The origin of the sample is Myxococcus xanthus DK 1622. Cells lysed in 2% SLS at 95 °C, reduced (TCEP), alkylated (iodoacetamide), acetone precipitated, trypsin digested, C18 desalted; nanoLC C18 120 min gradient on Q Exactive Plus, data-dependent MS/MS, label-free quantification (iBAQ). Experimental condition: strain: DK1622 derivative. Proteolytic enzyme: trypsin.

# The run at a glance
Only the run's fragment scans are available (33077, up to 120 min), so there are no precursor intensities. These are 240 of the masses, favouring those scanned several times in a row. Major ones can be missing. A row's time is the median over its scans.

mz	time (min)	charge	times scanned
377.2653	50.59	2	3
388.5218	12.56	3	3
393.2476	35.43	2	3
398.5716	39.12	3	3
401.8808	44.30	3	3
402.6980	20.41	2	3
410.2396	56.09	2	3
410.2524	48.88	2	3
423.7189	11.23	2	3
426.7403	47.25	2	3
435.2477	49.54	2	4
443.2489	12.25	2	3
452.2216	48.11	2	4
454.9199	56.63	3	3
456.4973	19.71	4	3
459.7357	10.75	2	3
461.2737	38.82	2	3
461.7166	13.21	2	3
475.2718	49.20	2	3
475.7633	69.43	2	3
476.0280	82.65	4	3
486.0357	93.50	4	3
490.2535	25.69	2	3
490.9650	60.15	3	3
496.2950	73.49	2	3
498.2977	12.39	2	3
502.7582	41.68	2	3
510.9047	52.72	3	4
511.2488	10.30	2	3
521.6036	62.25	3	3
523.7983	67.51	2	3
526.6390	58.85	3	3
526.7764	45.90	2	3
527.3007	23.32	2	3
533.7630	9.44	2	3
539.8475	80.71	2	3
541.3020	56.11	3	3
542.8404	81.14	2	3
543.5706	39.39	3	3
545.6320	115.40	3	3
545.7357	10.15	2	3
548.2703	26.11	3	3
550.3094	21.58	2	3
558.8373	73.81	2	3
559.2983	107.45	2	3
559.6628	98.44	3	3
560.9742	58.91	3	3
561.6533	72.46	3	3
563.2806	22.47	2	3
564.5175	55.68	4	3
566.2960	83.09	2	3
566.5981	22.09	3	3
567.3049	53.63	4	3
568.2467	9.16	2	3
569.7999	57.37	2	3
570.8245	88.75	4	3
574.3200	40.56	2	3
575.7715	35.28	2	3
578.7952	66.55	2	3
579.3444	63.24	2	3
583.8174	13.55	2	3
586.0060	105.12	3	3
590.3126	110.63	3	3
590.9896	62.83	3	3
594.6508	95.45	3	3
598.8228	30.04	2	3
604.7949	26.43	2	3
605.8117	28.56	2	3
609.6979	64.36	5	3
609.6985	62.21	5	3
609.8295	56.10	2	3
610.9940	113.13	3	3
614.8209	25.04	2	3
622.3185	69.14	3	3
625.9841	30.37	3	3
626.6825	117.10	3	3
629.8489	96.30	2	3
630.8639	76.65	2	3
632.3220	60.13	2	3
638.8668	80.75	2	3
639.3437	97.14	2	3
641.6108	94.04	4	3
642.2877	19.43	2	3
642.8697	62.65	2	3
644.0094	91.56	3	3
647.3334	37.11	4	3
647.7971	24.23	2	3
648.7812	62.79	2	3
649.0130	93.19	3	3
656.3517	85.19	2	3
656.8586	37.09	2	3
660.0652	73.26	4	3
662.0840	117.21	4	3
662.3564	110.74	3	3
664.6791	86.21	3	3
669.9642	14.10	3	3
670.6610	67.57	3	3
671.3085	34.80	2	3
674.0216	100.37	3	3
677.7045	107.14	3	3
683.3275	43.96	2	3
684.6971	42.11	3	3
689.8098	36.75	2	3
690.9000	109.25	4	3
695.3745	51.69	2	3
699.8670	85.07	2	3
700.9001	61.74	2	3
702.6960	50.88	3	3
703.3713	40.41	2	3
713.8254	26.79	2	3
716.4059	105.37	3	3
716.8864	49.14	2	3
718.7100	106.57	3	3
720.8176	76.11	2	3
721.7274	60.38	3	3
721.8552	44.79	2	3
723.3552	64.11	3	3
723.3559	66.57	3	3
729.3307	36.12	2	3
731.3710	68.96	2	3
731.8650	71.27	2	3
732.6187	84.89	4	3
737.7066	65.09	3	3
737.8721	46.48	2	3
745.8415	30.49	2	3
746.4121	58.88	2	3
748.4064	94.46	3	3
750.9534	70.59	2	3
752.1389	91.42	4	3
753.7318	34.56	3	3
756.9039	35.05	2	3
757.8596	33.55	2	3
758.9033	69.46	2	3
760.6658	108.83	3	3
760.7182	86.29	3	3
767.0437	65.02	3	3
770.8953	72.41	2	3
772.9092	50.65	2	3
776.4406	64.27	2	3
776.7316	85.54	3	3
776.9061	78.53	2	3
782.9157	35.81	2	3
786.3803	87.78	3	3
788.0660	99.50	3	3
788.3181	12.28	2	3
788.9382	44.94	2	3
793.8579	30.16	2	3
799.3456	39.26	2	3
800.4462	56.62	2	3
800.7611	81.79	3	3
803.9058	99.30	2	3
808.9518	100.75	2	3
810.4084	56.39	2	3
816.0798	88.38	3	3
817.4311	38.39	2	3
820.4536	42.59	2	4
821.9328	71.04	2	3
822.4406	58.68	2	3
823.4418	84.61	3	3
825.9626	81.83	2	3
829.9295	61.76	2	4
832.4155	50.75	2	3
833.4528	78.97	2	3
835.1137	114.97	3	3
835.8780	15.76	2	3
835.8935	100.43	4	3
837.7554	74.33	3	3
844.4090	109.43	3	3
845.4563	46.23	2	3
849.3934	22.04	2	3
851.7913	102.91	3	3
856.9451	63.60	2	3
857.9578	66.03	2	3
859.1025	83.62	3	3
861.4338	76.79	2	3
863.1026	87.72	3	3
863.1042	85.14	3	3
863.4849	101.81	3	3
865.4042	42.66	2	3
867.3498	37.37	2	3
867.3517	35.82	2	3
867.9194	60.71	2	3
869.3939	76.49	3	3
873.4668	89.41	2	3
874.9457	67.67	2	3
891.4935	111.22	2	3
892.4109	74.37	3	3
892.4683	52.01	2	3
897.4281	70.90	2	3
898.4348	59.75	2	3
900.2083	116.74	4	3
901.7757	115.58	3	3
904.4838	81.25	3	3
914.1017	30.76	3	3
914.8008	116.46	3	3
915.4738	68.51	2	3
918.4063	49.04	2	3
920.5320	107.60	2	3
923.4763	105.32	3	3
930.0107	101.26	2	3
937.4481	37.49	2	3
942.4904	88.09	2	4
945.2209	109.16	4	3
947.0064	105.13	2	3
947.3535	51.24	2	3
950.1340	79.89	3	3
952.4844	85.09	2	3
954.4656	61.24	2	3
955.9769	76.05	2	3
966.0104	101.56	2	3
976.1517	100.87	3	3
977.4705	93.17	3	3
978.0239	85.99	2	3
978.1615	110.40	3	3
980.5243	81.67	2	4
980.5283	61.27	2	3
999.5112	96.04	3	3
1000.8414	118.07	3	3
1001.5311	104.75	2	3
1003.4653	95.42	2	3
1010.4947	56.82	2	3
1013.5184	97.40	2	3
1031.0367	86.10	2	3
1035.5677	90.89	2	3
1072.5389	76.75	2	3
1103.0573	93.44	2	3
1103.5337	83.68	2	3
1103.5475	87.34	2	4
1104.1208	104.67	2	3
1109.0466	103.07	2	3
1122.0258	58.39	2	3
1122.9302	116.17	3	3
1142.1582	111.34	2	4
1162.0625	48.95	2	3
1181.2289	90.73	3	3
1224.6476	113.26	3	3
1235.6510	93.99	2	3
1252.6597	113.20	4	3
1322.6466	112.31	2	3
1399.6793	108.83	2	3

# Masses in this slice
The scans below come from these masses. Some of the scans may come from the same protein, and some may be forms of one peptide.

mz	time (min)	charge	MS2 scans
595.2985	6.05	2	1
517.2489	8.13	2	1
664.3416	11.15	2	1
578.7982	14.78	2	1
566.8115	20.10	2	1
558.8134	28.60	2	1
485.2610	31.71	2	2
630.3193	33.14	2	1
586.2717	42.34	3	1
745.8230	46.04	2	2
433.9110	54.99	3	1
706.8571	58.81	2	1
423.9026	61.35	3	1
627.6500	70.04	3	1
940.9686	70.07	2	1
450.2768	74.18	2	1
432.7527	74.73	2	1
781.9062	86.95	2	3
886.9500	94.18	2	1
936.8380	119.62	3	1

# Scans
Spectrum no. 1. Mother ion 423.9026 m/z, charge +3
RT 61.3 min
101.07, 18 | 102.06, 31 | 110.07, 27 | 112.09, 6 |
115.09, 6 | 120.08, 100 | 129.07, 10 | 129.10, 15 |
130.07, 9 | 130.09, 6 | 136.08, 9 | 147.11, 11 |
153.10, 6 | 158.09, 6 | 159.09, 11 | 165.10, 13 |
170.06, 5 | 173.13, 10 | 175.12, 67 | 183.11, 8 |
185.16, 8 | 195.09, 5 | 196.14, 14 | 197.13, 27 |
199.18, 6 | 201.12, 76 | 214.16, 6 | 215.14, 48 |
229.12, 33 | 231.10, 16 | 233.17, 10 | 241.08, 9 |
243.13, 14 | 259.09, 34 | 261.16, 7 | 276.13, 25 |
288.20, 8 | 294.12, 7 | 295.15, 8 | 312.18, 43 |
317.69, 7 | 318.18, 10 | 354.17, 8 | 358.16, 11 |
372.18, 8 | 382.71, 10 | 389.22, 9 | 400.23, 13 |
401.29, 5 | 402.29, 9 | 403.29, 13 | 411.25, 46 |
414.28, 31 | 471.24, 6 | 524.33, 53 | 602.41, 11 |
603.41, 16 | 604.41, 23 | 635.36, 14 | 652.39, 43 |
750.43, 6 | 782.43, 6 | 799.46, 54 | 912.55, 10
Proposed peptide: VEEIFQLVHR (0.99)
Protein: Cell division protein FtsA (ftsA, Q1D0T5)
Peak annotations: 175.12: y1, 312.18: y2, 411.25: y3, 524.33: y4, 652.39: y5, 799.46: y6, 400.23: y6²⁺, 912.55: y7, 229.12: b2, 358.16: b3, 471.24: b4, 158.09: y1-NH3, 295.15: y2-NH3, 635.36: y5-NH3, 318.18: y5-NH3²⁺, 782.43: y6-NH3, 201.12: a2, 215.14: int(EI-CO), 231.10: int(EE-CO), 233.17: int(IF-CO), 241.08: int(EE-H2O), 243.13: int(EI), 259.09: int(EE), 261.16: int(IF), 276.13: int(FQ), 354.17: int(EEI-H2O), 372.18: int(EEI), 389.22: int(IFQ), 101.07: Q immonium, 102.06: E immonium, 110.07: H immonium, 112.09: R-NH3 immonium, 120.08: F immonium

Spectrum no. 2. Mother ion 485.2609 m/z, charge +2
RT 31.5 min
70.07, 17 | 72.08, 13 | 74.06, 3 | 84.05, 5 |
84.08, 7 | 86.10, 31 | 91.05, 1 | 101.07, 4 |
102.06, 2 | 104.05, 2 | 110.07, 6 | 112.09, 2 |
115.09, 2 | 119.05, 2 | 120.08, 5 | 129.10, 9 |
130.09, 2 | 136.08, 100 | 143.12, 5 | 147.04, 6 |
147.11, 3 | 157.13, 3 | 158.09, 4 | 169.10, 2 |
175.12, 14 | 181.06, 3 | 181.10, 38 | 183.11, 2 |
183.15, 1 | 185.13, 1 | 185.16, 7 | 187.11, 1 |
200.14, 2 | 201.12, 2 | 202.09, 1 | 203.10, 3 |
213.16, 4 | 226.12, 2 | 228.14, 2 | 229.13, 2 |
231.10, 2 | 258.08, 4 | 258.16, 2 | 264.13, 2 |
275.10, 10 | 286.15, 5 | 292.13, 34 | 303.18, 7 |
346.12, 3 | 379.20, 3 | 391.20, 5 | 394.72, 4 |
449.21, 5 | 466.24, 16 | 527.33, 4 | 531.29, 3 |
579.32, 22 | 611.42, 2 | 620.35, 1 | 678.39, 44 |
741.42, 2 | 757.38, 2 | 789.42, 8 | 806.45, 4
Proposed peptide: YQVIYGAR (0.99)
Protein: DNA-directed RNA polymerase subunit beta' (rpoC, Q1D7U2)
Peak annotations: 175.12: y1, 303.18: y3, 466.24: y4, 579.32: y5, 678.39: y6, 806.45: y7, 292.13: b2, 391.20: b3, 158.09: y1-NH3, 229.13: y2-NH3, 286.15: y3-NH3, 449.21: y4-NH3, 789.42: y7-NH3, 275.10: b2-NH3, 264.13: a2, 185.16: int(VI-CO), 200.14: int(QV-CO), 213.16: int(VI), 228.14: int(QV), 72.08: V immonium, 84.05: Q-NH3 immonium, 86.10: L/I immonium, 101.07: Q immonium, 112.09: R-NH3 immonium, 136.08: Y immonium

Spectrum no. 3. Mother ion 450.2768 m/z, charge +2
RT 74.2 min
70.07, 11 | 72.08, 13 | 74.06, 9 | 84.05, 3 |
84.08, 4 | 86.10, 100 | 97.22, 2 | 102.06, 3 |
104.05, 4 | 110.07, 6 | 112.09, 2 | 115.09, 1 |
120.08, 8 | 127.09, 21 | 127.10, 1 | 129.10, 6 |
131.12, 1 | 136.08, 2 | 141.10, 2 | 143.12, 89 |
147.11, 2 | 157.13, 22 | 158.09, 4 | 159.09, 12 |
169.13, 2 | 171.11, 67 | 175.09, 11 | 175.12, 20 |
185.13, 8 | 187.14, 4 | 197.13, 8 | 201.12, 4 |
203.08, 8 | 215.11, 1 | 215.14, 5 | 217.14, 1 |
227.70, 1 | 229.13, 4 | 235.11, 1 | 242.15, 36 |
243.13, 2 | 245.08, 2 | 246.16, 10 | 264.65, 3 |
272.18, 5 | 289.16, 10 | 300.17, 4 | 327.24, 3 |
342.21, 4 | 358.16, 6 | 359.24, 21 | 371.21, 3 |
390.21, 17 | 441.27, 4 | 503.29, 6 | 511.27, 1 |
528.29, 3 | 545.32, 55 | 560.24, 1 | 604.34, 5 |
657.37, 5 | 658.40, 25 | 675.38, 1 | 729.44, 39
Proposed peptide: GLALWLAR (0.99)
Protein: Uncharacterized oxidoreductase MXAN_5909 (MXAN_5909, P25970)
Peak annotations: 175.12: y1, 246.16: y2, 359.24: y3, 545.32: y4, 658.40: y5, 729.44: y6, 171.11: b2, 242.15: b3, 158.09: y1-NH3, 229.13: y2-NH3, 342.21: y3-NH3, 528.29: y4-NH3, 264.65: y4-NH3²⁺, 143.12: a2, 441.27: precursor-H2O²⁺, 157.13: int(LA-CO), 185.13: int(LA), 272.18: int(LW-CO), 300.17: int(LW), 371.21: int(ALW), 86.10: L/I immonium, 112.09: R-NH3 immonium, 159.09: W immonium
Looks chimeric with: AMLEDIATLTGGR [z=3] - 203.08: b2, 289.16: y3, 390.21: y4, 503.29: y5, 560.24: b5, 604.34: y6, 675.38: y7

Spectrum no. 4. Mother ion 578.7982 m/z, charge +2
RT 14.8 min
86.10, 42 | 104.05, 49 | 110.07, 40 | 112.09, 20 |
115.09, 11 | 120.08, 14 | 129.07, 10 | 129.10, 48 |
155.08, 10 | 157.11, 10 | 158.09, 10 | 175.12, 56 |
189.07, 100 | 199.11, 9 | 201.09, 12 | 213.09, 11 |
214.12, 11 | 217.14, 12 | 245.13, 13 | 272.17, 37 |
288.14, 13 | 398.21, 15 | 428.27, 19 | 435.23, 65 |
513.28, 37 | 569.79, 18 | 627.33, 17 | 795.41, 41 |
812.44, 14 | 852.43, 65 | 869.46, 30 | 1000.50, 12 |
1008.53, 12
Proposed peptide: MGVGPASERPR (0.99)
Protein: Tim44-like domain-containing protein (MXAN_3756, Q1D5Y5)
Peak annotations: 175.12: y1, 272.17: y2, 428.27: y3, 812.44: y7, 869.46: y8, 435.23: y8²⁺, 513.28: y10²⁺, 189.07: b2, 288.14: b3, 157.11: y1-H2O, 158.09: y1-NH3, 627.33: y5-NH3, 795.41: y7-NH3, 398.21: y7-NH3²⁺, 852.43: y8-NH3, 1008.53: y10-NH3, 569.79: precursor-H2O²⁺, 155.08: int(GP), 214.12: int(GVG), 104.05: M immonium, 112.09: R-NH3 immonium

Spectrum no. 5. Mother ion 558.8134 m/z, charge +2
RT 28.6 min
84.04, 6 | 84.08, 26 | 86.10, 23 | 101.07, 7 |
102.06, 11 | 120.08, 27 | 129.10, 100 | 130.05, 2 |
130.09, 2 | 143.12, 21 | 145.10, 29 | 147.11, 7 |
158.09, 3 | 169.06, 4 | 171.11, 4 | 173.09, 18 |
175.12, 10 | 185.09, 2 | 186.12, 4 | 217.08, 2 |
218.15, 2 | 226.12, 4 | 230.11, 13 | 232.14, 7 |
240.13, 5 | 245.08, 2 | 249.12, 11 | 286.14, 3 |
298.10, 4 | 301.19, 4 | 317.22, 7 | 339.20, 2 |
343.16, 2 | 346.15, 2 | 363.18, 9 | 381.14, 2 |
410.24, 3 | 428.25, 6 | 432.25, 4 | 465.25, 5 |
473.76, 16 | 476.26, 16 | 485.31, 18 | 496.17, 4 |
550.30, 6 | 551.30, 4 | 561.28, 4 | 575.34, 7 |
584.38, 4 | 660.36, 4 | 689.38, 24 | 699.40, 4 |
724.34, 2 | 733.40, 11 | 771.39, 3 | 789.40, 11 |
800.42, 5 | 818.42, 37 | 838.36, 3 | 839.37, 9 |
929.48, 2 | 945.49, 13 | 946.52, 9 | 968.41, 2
Proposed peptide: GLKENVIMGR (0.99)
Protein: DNA-directed RNA polymerase subunit beta' (rpoC, Q1D7U2)
Peak annotations: 175.12: y1, 232.14: y2, 363.18: y3, 476.26: y4, 575.34: y5, 689.38: y6, 818.42: y7, 946.52: y8, 473.76: y8²⁺, 171.11: b2, 428.25: b4, 158.09: y1-NH3, 346.15: y3-NH3, 929.48: y8-NH3, 465.25: y8-NH3²⁺, 410.24: b4-H2O, 143.12: a2, 550.30: precursor-NH3²⁺, 343.16: int(ENV), 84.04: E-H2O immonium, 84.08: K-NH3 immonium, 86.10: L/I immonium, 102.06: E immonium
Looks chimeric with: TAGVEVEDVAK [z=2] - 147.11: y1, 173.09: b2, 218.15: y2, 230.11: b3, 317.22: y3, 432.25: y4, 561.28: y5, 660.36: y6, 789.40: y7, 945.49: y9

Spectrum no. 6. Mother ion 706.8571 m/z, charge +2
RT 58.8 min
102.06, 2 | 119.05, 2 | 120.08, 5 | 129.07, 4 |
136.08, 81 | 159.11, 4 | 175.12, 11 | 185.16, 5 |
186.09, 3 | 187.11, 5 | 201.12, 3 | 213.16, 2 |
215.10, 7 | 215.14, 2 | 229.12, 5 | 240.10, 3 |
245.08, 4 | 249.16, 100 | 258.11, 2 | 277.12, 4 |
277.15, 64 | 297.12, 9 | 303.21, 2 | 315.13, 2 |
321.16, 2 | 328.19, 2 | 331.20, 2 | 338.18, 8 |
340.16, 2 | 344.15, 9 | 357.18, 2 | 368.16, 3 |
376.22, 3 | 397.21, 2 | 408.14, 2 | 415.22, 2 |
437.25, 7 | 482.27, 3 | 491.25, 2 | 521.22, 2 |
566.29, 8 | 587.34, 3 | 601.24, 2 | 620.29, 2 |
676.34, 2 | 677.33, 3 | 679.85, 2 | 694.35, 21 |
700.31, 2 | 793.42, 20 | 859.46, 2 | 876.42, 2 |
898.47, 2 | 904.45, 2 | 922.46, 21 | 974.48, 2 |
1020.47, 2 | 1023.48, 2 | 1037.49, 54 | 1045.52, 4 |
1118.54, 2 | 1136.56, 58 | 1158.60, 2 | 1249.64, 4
Proposed peptide: YLVDEVQEVYR (0.99)
Protein: DNA-directed RNA polymerase subunit beta' (rpoC, Q1D7U2)
Peak annotations: 175.12: y1, 338.18: y2, 437.25: y3, 566.29: y4, 694.35: y5, 793.42: y6, 922.46: y7, 1037.49: y8, 1136.56: y9, 1249.64: y10, 277.15: b2, 376.22: b3, 491.25: b4, 620.29: b5, 321.16: y2-NH3, 676.34: y5-H2O, 677.33: y5-NH3, 904.45: y7-H2O, 1020.47: y8-NH3, 1118.54: y9-H2O, 249.16: a2, 185.16: int(LV-CO), 187.11: int(VD-CO), 201.12: int(EV-CO), 213.16: int(LV), 215.10: int(VD), 229.12: int(EV), 245.08: int(DE), 328.19: int(LVD), 344.15: int(VDE), 357.18: int(EVQ), 102.06: E immonium, 136.08: Y immonium
Looks chimeric with: EQGALEGQFLADQADIEKR [z=3] - 258.11: b2, 303.21: y2, 315.13: b3, 859.46: y7, 974.48: y8, 1045.52: y9, 1158.60: y10

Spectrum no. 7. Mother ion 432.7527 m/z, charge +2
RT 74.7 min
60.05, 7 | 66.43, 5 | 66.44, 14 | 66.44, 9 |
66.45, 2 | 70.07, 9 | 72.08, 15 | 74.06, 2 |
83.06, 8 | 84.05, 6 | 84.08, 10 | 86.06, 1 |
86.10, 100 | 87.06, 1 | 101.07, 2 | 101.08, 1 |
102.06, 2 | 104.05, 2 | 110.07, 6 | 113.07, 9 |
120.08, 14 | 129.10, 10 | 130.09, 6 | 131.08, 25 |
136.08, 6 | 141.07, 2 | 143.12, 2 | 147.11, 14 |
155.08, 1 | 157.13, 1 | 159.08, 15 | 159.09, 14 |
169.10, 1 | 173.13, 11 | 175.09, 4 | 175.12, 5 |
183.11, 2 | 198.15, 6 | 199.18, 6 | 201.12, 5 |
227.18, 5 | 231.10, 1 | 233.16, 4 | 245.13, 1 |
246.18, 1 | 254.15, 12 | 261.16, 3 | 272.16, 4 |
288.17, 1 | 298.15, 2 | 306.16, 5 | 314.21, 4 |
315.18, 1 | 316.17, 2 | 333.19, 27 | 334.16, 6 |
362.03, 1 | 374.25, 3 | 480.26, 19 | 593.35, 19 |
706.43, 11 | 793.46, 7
Proposed peptide: ASLLFWK (0.99)
Protein: Tim44-like domain-containing protein (MXAN_3756, Q1D5Y5)
Peak annotations: 147.11: y1, 333.19: y2, 480.26: y3, 593.35: y4, 706.43: y5, 793.46: y6, 159.08: b2, 272.16: b3, 129.10: y1-H2O, 130.09: y1-NH3, 316.17: y2-NH3, 141.07: b2-H2O, 254.15: b3-H2O, 131.08: a2, 173.13: int(SL-CO), 183.11: int(SL-H2O), 199.18: int(LL-CO), 201.12: int(SL), 227.18: int(LL), 233.16: int(LF-CO), 261.16: int(LF), 306.16: int(FW-CO), 314.21: int(SLL), 334.16: int(FW), 374.25: int(LLF), 60.05: S immonium, 84.08: K-NH3 immonium, 86.10: L/I immonium, 120.08: F immonium, 159.09: W immonium

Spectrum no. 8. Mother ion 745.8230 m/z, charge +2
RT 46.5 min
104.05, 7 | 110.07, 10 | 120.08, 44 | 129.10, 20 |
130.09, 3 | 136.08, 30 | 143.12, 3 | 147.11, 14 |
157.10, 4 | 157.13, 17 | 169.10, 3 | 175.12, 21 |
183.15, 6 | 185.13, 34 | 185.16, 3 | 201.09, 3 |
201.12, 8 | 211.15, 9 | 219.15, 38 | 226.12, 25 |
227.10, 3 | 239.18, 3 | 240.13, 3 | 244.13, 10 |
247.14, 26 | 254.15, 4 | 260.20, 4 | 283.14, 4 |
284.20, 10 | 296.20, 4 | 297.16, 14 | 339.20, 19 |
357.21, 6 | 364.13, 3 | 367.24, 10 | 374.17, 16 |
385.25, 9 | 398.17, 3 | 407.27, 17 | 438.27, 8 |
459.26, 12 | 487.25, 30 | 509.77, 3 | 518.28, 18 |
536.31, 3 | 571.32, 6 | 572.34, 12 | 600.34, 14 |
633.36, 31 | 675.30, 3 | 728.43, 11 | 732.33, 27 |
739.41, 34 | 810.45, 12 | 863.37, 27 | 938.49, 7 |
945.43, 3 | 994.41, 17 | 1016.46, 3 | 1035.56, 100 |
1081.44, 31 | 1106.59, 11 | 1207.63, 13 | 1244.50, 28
Proposed peptide: VFYSMMGNEQER (0.99)
Protein: Ribosome-binding factor A (rbfA, Q1DAM4)
Peak annotations: 175.12: y1, 675.30: y5, 732.33: y6, 863.37: y7, 994.41: y8, 1081.44: y9, 1244.50: y10, 247.14: b2, 219.15: a2, 398.17: int(FYS), 104.05: M immonium, 120.08: F immonium, 136.08: Y immonium
Looks chimeric with: ALVTAPQAPAPEVAR [z=2] - 185.13: b2, 284.20: b3, 385.25: b4, 571.32: y5, 739.41: y7, 810.45: y8, 1035.56: y10, 1106.59: y11

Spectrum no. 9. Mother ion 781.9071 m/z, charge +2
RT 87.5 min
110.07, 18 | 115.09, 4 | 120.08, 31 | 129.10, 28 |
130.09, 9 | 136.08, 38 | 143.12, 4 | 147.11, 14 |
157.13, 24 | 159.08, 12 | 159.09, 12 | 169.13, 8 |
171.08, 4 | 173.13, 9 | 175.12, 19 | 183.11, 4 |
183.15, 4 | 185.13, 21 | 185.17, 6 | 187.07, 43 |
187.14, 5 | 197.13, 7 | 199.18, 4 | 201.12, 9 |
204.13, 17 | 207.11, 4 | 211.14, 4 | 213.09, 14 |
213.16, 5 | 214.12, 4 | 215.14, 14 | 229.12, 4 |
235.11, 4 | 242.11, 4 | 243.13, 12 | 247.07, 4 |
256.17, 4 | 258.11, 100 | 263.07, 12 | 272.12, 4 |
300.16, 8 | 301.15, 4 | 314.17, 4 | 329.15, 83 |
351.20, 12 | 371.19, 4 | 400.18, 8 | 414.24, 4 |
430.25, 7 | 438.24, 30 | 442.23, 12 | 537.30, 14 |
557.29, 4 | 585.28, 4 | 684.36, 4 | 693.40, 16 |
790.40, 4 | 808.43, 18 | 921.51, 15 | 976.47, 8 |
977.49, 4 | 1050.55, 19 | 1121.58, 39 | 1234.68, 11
Proposed peptide: DAAAIAEIDGVVSFGK (0.99)
Protein: DNA-directed RNA polymerase subunit beta' (rpoC, Q1D7U2)
Peak annotations: 147.11: y1, 204.13: y2, 351.20: y3, 438.24: y4, 537.30: y5, 693.40: y7, 808.43: y8, 921.51: y9, 1050.55: y10, 1121.58: y11, 1234.68: y12, 187.07: b2, 258.11: b3, 329.15: b4, 442.23: b5, 129.10: y1-H2O, 130.09: y1-NH3, 159.08: a2, 301.15: a4, 414.24: a5, 157.13: int(AI-CO), 185.13: int(AI), 201.12: int(ID-CO), 207.11: int(SF-CO), 214.12: int(AAA), 215.14: int(EI-CO), 229.12: int(ID), 235.11: int(SF), 243.13: int(EI), 256.17: int(AAI), 272.12: int(DGV), 314.17: int(IAE), 371.19: int(DGVV), 120.08: F immonium

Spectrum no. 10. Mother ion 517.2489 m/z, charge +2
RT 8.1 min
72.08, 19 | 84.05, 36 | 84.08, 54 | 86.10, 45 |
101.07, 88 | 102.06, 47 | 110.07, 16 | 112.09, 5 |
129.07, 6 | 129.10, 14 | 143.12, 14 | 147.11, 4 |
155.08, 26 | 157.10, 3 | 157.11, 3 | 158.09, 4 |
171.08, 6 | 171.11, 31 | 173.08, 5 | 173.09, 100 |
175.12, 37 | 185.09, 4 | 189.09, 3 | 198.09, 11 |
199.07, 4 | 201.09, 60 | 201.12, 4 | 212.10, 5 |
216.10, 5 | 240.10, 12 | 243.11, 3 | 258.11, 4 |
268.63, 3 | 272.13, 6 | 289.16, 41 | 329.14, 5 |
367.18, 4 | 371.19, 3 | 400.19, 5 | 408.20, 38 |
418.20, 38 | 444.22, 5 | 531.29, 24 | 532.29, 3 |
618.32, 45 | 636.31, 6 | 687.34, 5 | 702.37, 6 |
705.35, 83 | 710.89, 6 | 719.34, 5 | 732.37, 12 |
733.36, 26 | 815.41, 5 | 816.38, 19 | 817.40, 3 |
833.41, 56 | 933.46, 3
Proposed peptide: AEQSSLENR (0.99)
Protein: DNA-directed RNA polymerase subunit beta' (rpoC, Q1D7U2)
Peak annotations: 175.12: y1, 289.16: y2, 418.20: y3, 531.29: y4, 618.32: y5, 705.35: y6, 833.41: y7, 201.09: b2, 329.14: b3, 157.11: y1-H2O, 158.09: y1-NH3, 272.13: y2-NH3, 400.19: y3-H2O, 687.34: y6-H2O, 815.41: y7-H2O, 816.38: y7-NH3, 408.20: y7-H2O²⁺, 173.09: a2, 198.09: int(QS-H2O), 201.12: int(SL), 216.10: int(QS), 240.10: int(EQ-H2O), 258.11: int(EQ), 84.05: E-H2O immonium, 86.10: L/I immonium, 101.07: Q immonium, 102.06: E immonium, 112.09: R-NH3 immonium

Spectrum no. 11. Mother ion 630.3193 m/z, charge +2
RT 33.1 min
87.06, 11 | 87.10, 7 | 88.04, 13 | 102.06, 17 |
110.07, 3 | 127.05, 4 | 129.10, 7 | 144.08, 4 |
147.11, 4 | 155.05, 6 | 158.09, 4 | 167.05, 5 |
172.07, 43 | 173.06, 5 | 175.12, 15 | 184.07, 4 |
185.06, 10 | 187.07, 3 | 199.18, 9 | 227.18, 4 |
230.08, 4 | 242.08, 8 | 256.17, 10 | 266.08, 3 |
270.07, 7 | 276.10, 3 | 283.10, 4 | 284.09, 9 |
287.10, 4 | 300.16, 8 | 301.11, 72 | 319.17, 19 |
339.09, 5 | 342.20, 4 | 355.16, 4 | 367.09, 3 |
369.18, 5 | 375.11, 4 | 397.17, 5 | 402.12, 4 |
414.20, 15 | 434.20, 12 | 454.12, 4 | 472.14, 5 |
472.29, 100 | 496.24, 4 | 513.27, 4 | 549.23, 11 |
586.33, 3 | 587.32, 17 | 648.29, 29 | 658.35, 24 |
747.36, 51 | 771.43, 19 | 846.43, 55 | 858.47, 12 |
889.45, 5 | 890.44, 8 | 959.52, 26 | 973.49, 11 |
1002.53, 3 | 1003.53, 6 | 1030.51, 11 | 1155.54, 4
Proposed peptide: NGEIVVVDDSGR (0.90)
Protein: DNA-directed RNA polymerase subunit beta' (rpoC, Q1D7U2)
Peak annotations: 175.12: y1, 319.17: y3, 434.20: y4, 549.23: y5, 648.29: y6, 747.36: y7, 846.43: y8, 959.52: y9, 172.07: b2, 301.11: b3, 414.20: b4, 513.27: b5, 158.09: y1-NH3, 155.05: b2-NH3, 283.10: b3-H2O, 284.09: b3-NH3, 397.17: b4-NH3, 496.24: b5-NH3, 87.06: a1, 144.08: a2, 187.07: int(GE), 300.16: int(GEI), 342.20: int(EIV), 375.11: int(DDSG), 88.04: D immonium, 102.06: E immonium

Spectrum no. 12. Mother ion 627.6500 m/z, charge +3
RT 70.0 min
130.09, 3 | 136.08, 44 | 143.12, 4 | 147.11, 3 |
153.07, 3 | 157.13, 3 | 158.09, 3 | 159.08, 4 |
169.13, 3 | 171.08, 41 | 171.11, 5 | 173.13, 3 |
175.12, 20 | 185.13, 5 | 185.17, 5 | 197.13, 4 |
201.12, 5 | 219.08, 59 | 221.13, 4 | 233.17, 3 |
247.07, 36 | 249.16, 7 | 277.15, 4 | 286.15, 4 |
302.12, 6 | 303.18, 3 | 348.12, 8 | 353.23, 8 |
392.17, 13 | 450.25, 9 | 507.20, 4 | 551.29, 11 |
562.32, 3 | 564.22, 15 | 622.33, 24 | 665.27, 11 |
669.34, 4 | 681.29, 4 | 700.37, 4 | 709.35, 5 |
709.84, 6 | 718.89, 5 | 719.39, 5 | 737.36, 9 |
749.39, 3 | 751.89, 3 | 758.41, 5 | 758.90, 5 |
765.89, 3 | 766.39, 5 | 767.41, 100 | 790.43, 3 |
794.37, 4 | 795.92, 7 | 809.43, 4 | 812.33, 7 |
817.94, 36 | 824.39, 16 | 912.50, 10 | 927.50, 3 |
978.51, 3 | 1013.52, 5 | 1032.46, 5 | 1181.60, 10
Proposed peptide: DMTPVRPFLSDATFQR (0.99)
Protein: Tim44-like domain-containing protein (MXAN_3756, Q1D5Y5)
Peak annotations: 175.12: y1, 303.18: y2, 450.25: y3, 551.29: y4, 622.33: y5, 737.36: y6, 824.39: y7, 1181.60: y10, 718.89: y12²⁺, 767.41: y13²⁺, 817.94: y14²⁺, 247.07: b2, 348.12: b3, 158.09: y1-NH3, 286.15: y2-NH3, 758.41: y13-H2O²⁺, 758.90: y13-NH3²⁺, 809.43: y14-NH3²⁺, 219.08: a2, 169.13: int(PV-CO), 173.13: int(LS-CO), 197.13: int(PV), 201.12: int(LS), 353.23: int(PVR), 719.39: y12²⁺ isotope

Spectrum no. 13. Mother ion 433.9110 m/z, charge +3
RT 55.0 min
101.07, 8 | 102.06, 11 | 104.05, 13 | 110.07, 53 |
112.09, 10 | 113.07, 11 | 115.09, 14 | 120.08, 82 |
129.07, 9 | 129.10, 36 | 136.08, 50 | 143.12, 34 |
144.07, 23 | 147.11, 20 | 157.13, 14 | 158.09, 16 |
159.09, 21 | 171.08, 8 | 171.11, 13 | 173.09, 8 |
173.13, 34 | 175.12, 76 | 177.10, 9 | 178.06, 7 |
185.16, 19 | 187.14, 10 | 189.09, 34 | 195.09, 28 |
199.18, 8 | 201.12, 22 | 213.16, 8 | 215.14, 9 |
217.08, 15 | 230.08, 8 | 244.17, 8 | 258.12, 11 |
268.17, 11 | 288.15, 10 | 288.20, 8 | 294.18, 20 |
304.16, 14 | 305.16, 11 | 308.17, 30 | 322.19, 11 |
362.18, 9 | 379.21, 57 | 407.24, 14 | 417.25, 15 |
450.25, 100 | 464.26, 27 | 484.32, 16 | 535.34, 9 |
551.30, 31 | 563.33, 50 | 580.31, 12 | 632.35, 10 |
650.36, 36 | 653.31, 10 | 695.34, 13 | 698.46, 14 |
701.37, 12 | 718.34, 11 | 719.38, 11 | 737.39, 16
Proposed peptide: GHLVGVSSLAGFR (0.99)
Protein: Uncharacterized oxidoreductase MXAN_5909 (MXAN_5909, P25970)
Peak annotations: 175.12: y1, 322.19: y2, 379.21: y3, 450.25: y4, 195.09: b2, 308.17: b3, 407.24: b4, 464.26: b5, 563.33: b6, 650.36: b7, 737.39: b8, 158.09: y1-NH3, 305.16: y2-NH3, 362.18: y3-NH3, 632.35: b7-H2O, 719.38: b8-H2O, 535.34: a6, 101.07: int(AG-CO), 129.07: int(AG), 173.13: int(SL-CO), 185.16: int(LV-CO), 201.12: int(SL), 213.16: int(LV), 110.07: H immonium, 112.09: R-NH3 immonium, 120.08: F immonium

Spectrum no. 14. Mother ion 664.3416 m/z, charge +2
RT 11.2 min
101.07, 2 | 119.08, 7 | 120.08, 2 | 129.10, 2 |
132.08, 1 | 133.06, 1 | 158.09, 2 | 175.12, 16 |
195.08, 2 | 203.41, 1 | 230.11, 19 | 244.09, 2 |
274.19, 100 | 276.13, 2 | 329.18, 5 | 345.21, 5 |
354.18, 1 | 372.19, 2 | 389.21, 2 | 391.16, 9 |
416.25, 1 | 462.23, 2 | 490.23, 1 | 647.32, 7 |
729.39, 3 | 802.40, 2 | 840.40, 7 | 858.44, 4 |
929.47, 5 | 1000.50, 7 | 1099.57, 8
Proposed peptide: no peptide assigned

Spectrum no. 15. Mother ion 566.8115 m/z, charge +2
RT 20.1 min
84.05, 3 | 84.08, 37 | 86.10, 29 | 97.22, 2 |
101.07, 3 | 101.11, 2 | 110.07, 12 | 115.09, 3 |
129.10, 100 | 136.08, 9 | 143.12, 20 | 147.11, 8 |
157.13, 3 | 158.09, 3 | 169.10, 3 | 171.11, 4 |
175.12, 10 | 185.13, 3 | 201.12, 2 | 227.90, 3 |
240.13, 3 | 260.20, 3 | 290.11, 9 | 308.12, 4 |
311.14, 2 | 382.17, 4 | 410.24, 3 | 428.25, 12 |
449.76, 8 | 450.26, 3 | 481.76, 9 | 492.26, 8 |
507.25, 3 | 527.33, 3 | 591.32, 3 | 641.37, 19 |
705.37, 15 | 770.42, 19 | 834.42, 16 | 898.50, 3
Relative to scan 5, the neutral mass is about 16.00 Da heavier. Shared peaks include that scan's b2, b4 and y1. Moved by the same mass, divided by the ion's charge: that scan's y4 to 492.26, y5 to 591.32, y6 to 705.37, y7 to 834.42, y8²⁺ to 481.76.
Proposed peptide: GLKENVIM(+15.99)GR (0.99)
Protein: DNA-directed RNA polymerase subunit beta' (rpoC, Q1D7U2)
Peak annotations: 175.12: y1, 492.26: y4, 591.32: y5, 705.37: y6, 834.42: y7, 481.76: y8²⁺, 171.11: b2, 428.25: b4, 641.37: b6, 158.09: y1-NH3, 527.33: y5-CH4SO, 770.42: y7-CH4SO, 449.76: y8-CH4SO²⁺, 410.24: b4-H2O, 143.12: a2, 84.05: E-H2O immonium, 84.08: K-NH3 immonium, 86.10: L/I immonium, 101.11: K immonium

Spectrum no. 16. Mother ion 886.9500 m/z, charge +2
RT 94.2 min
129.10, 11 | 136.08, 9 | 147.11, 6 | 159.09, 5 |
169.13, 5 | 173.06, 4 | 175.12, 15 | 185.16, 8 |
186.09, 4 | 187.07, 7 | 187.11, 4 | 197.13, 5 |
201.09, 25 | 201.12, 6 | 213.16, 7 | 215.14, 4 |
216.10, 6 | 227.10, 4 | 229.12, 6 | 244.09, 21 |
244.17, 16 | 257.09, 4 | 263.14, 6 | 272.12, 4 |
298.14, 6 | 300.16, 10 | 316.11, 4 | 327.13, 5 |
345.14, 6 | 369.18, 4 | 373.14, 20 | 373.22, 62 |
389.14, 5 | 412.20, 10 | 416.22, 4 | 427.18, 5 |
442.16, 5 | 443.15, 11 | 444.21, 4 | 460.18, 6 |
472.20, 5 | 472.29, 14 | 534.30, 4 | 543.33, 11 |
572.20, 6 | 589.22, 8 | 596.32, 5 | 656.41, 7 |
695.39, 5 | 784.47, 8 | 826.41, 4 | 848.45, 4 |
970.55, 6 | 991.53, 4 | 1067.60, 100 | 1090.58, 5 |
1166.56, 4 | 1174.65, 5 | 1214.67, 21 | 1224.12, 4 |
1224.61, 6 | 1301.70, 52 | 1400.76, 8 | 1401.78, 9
Proposed peptide: GDAEVSFPWQLAVPTR (0.99)
Protein: Uncharacterized oxidoreductase MXAN_5909 (MXAN_5909, P25970)
Peak annotations: 175.12: y1, 373.22: y3, 472.29: y4, 543.33: y5, 656.41: y6, 784.47: y7, 970.55: y8, 1067.60: y9, 534.30: y9²⁺, 1214.67: y10, 1301.70: y11, 1400.76: y12, 173.06: b2, 244.09: b3, 373.14: b4, 472.20: b5, 216.10: a3, 345.14: a4, 444.21: a5, 169.13: int(VP-CO), 187.07: int(DA), 187.11: int(VS), 197.13: int(VP), 201.09: int(AE), 201.12: int(EV-CO), 229.12: int(EV), 300.16: int(AEV), 316.11: int(DAE), 412.20: int(PWQ), 596.32: int(PWQLA), 695.39: int(PWQLAV), 159.09: W immonium

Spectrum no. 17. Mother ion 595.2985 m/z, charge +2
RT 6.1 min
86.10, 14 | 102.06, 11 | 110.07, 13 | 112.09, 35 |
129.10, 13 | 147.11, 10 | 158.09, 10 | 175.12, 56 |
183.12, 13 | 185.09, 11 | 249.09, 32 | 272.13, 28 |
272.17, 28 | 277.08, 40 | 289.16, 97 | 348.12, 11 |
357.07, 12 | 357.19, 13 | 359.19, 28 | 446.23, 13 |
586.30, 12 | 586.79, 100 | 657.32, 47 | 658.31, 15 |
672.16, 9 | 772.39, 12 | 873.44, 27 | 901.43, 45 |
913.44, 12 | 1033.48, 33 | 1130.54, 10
Compared with scan 10, the neutral mass is about 156.10 Da heavier. The peaks in common include scan 10's y1 and y2. Moved by the same mass: scan 10's b2 to 357.19 (b3 here).
Proposed peptide: RAEQSSLENR (0.99)
Protein: DNA-directed RNA polymerase subunit beta' (rpoC, Q1D7U2)
Peak annotations: 175.12: y1, 289.16: y2, 1033.48: y9, 357.19: b3, 772.39: b7, 901.43: b8, 158.09: y1-NH3, 272.13: y2-NH3, 873.44: a8, 586.30: precursor-H2O²⁺, 586.79: precursor-NH3²⁺, 86.10: L/I immonium, 102.06: E immonium, 112.09: R-NH3 immonium
Looks chimeric with: M(+15.99)EAGQPNSPDK [z=2] - 147.11: y1, 277.08: b2, 348.12: b3, 359.19: y3, 446.23: y4, 657.32: y6

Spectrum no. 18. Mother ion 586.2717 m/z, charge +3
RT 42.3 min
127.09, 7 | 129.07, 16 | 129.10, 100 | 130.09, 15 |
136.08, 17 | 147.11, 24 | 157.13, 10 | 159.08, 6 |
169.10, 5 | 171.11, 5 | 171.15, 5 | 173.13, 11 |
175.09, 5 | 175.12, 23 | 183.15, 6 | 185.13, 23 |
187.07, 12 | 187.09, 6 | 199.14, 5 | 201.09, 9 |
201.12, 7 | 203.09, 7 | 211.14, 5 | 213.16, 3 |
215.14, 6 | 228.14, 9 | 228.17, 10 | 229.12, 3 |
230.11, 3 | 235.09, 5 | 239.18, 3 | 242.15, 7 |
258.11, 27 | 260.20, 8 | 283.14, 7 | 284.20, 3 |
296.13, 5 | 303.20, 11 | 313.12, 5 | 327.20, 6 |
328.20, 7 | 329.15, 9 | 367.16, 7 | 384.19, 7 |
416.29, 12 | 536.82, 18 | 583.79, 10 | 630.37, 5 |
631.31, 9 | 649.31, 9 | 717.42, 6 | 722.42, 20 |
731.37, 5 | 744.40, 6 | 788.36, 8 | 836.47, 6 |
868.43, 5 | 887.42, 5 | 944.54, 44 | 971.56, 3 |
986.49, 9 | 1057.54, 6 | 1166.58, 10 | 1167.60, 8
Proposed peptide: AGEAMMDGSANPHDILK (0.99)
Protein: DNA-directed RNA polymerase subunit beta' (rpoC, Q1D7U2)
Peak annotations: 147.11: y1, 260.20: y2, 722.42: y6, 836.47: y7, 1166.58: y11, 583.79: y11²⁺, 649.31: y12²⁺, 129.07: b2, 258.11: b3, 329.15: b4, 129.10: y1-H2O, 130.09: y1-NH3, 230.11: a3
Looks chimeric with: VKGGLSVDIGVK [z=2] - 228.17: b2, 303.20: y3, 416.29: y4, 717.42: y7, 944.54: y10

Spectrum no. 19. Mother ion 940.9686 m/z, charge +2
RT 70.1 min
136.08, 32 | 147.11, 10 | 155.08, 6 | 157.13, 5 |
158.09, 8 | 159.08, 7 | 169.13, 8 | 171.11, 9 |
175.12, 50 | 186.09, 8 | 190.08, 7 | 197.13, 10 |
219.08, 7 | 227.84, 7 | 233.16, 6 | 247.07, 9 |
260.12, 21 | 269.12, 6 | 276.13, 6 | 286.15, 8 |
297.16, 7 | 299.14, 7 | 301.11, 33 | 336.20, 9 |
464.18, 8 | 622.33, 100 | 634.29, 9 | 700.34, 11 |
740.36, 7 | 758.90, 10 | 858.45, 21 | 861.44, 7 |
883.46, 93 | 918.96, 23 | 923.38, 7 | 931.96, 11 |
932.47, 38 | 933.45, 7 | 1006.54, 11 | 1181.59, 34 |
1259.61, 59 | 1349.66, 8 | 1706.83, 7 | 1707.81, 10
The same neutral mass as scan 12, at another charge and at about the same time. Shared peaks include scan 12's b2, y1, y5 and y10.
Proposed peptide: DMTPVRPFLSDATFQR (0.90)
Protein: Tim44-like domain-containing protein (MXAN_3756, Q1D5Y5)
Peak annotations: 175.12: y1, 622.33: y5, 1181.59: y10, 883.46: y15²⁺, 247.07: b2, 700.34: b6, 1259.61: b11, 1706.83: b15, 158.09: y1-NH3, 286.15: y2-NH3, 758.90: y13-NH3²⁺, 219.08: a2, 931.96: precursor-H2O²⁺, 169.13: int(PV-CO), 197.13: int(PV), 276.13: int(FQ)

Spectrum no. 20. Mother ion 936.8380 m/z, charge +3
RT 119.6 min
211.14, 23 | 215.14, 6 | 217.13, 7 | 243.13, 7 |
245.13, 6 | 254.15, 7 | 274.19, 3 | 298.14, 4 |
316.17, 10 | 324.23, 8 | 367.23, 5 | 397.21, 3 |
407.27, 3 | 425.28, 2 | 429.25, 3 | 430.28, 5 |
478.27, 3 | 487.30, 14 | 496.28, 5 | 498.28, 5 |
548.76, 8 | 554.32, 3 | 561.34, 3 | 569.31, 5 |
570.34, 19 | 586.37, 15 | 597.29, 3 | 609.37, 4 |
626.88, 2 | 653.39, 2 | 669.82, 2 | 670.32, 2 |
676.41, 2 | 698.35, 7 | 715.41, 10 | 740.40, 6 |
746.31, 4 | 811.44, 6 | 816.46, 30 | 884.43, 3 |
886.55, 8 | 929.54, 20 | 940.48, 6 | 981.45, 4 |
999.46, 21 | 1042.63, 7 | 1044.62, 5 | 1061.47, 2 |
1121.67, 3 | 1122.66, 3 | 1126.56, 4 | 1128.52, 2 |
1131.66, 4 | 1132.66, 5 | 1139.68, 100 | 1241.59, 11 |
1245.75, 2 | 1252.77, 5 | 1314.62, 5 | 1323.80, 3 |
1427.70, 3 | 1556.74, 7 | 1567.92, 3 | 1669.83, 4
Proposed peptide: IEPGVLMAEWDPFAIPLLTEVGGVVR (0.99)
Protein: DNA-directed RNA polymerase subunit beta' (rpoC, Q1D7U2)
Peak annotations: 274.19: y2, 430.28: y4, 487.30: y5, 586.37: y6, 715.41: y7, 816.46: y8, 929.54: y9, 1042.63: y10, 1139.68: y11, 570.34: y11²⁺, 1252.77: y12, 626.88: y12²⁺, 1323.80: y13, 1567.92: y15, 243.13: b2, 397.21: b4, 496.28: b5, 740.40: b7, 811.44: b8, 940.48: b9, 1126.56: b10, 1241.59: b11, 1556.74: b14, 1669.83: b15, 1121.67: y11-H2O, 1122.66: y11-NH3, 561.34: y11-H2O²⁺, 478.27: b5-H2O, 215.14: a2, 211.14: int(IP), 217.13: int(PF-CO), 245.13: int(PF), 254.15: int(PGV), 316.17: int(PFA), 324.23: int(IPL), 367.23: int(PGVL), 425.28: int(PLLT), 429.25: int(PFAI), 498.28: int(PGVLM), 554.32: int(PLLTE), 569.31: int(PGVLMA), 653.39: int(PLLTEV)

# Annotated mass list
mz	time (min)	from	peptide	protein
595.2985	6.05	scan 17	RAEQSSLENR	rpoC
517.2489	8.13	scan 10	AEQSSLENR	rpoC
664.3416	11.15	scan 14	not assigned	-
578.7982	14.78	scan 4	MGVGPASERPR	Tim44-like domain-containing protein (Q1D5Y5)
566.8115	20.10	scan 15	GLKENVIM(+15.99)GR	rpoC
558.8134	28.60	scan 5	GLKENVIMGR	rpoC
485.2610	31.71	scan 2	YQVIYGAR	rpoC
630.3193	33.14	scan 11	NGEIVVVDDSGR	rpoC
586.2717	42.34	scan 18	AGEAMMDGSANPHDILK	rpoC
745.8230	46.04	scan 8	VFYSMMGNEQER	rbfA
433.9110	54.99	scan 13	GHLVGVSSLAGFR	MXAN_5909
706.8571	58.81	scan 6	YLVDEVQEVYR	rpoC
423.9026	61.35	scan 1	VEEIFQLVHR	ftsA
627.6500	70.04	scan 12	DMTPVRPFLSDATFQR	Tim44-like domain-containing protein (Q1D5Y5)
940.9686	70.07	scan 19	DMTPVRPFLSDATFQR	Tim44-like domain-containing protein (Q1D5Y5)
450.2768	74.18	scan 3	GLALWLAR	MXAN_5909
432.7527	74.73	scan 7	ASLLFWK	Tim44-like domain-containing protein (Q1D5Y5)
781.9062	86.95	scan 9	DAAAIAEIDGVVSFGK	rpoC
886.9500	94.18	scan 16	GDAEVSFPWQLAVPTR	MXAN_5909
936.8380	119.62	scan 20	IEPGVLMAEWDPFAIPLLTEVGGVVR	rpoC

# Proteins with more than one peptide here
- Scans 2, 5, 6, 9, 10, 11, 15, 17, 18 and 20: 9 peptides of DNA-directed RNA polymerase subunit beta' (rpoC, Q1D7U2). These scans cover residues 935-944, 970-981, 986-993, 1002-1027, 1138-1153, 1197-1213, 1223-1233 and 1337-1346 of its 1403 residues.
- Scans 3, 13 and 16: 3 peptides of Uncharacterized oxidoreductase MXAN_5909 (MXAN_5909, P25970). These scans cover residues 21-28, 135-147 and 220-235 of its 253 residues.
- Scans 4, 7, 12 and 19: 3 peptides of Tim44-like domain-containing protein (MXAN_3756, Q1D5Y5). These scans cover residues 163-178, 345-351 and 425-435 of its 654 residues.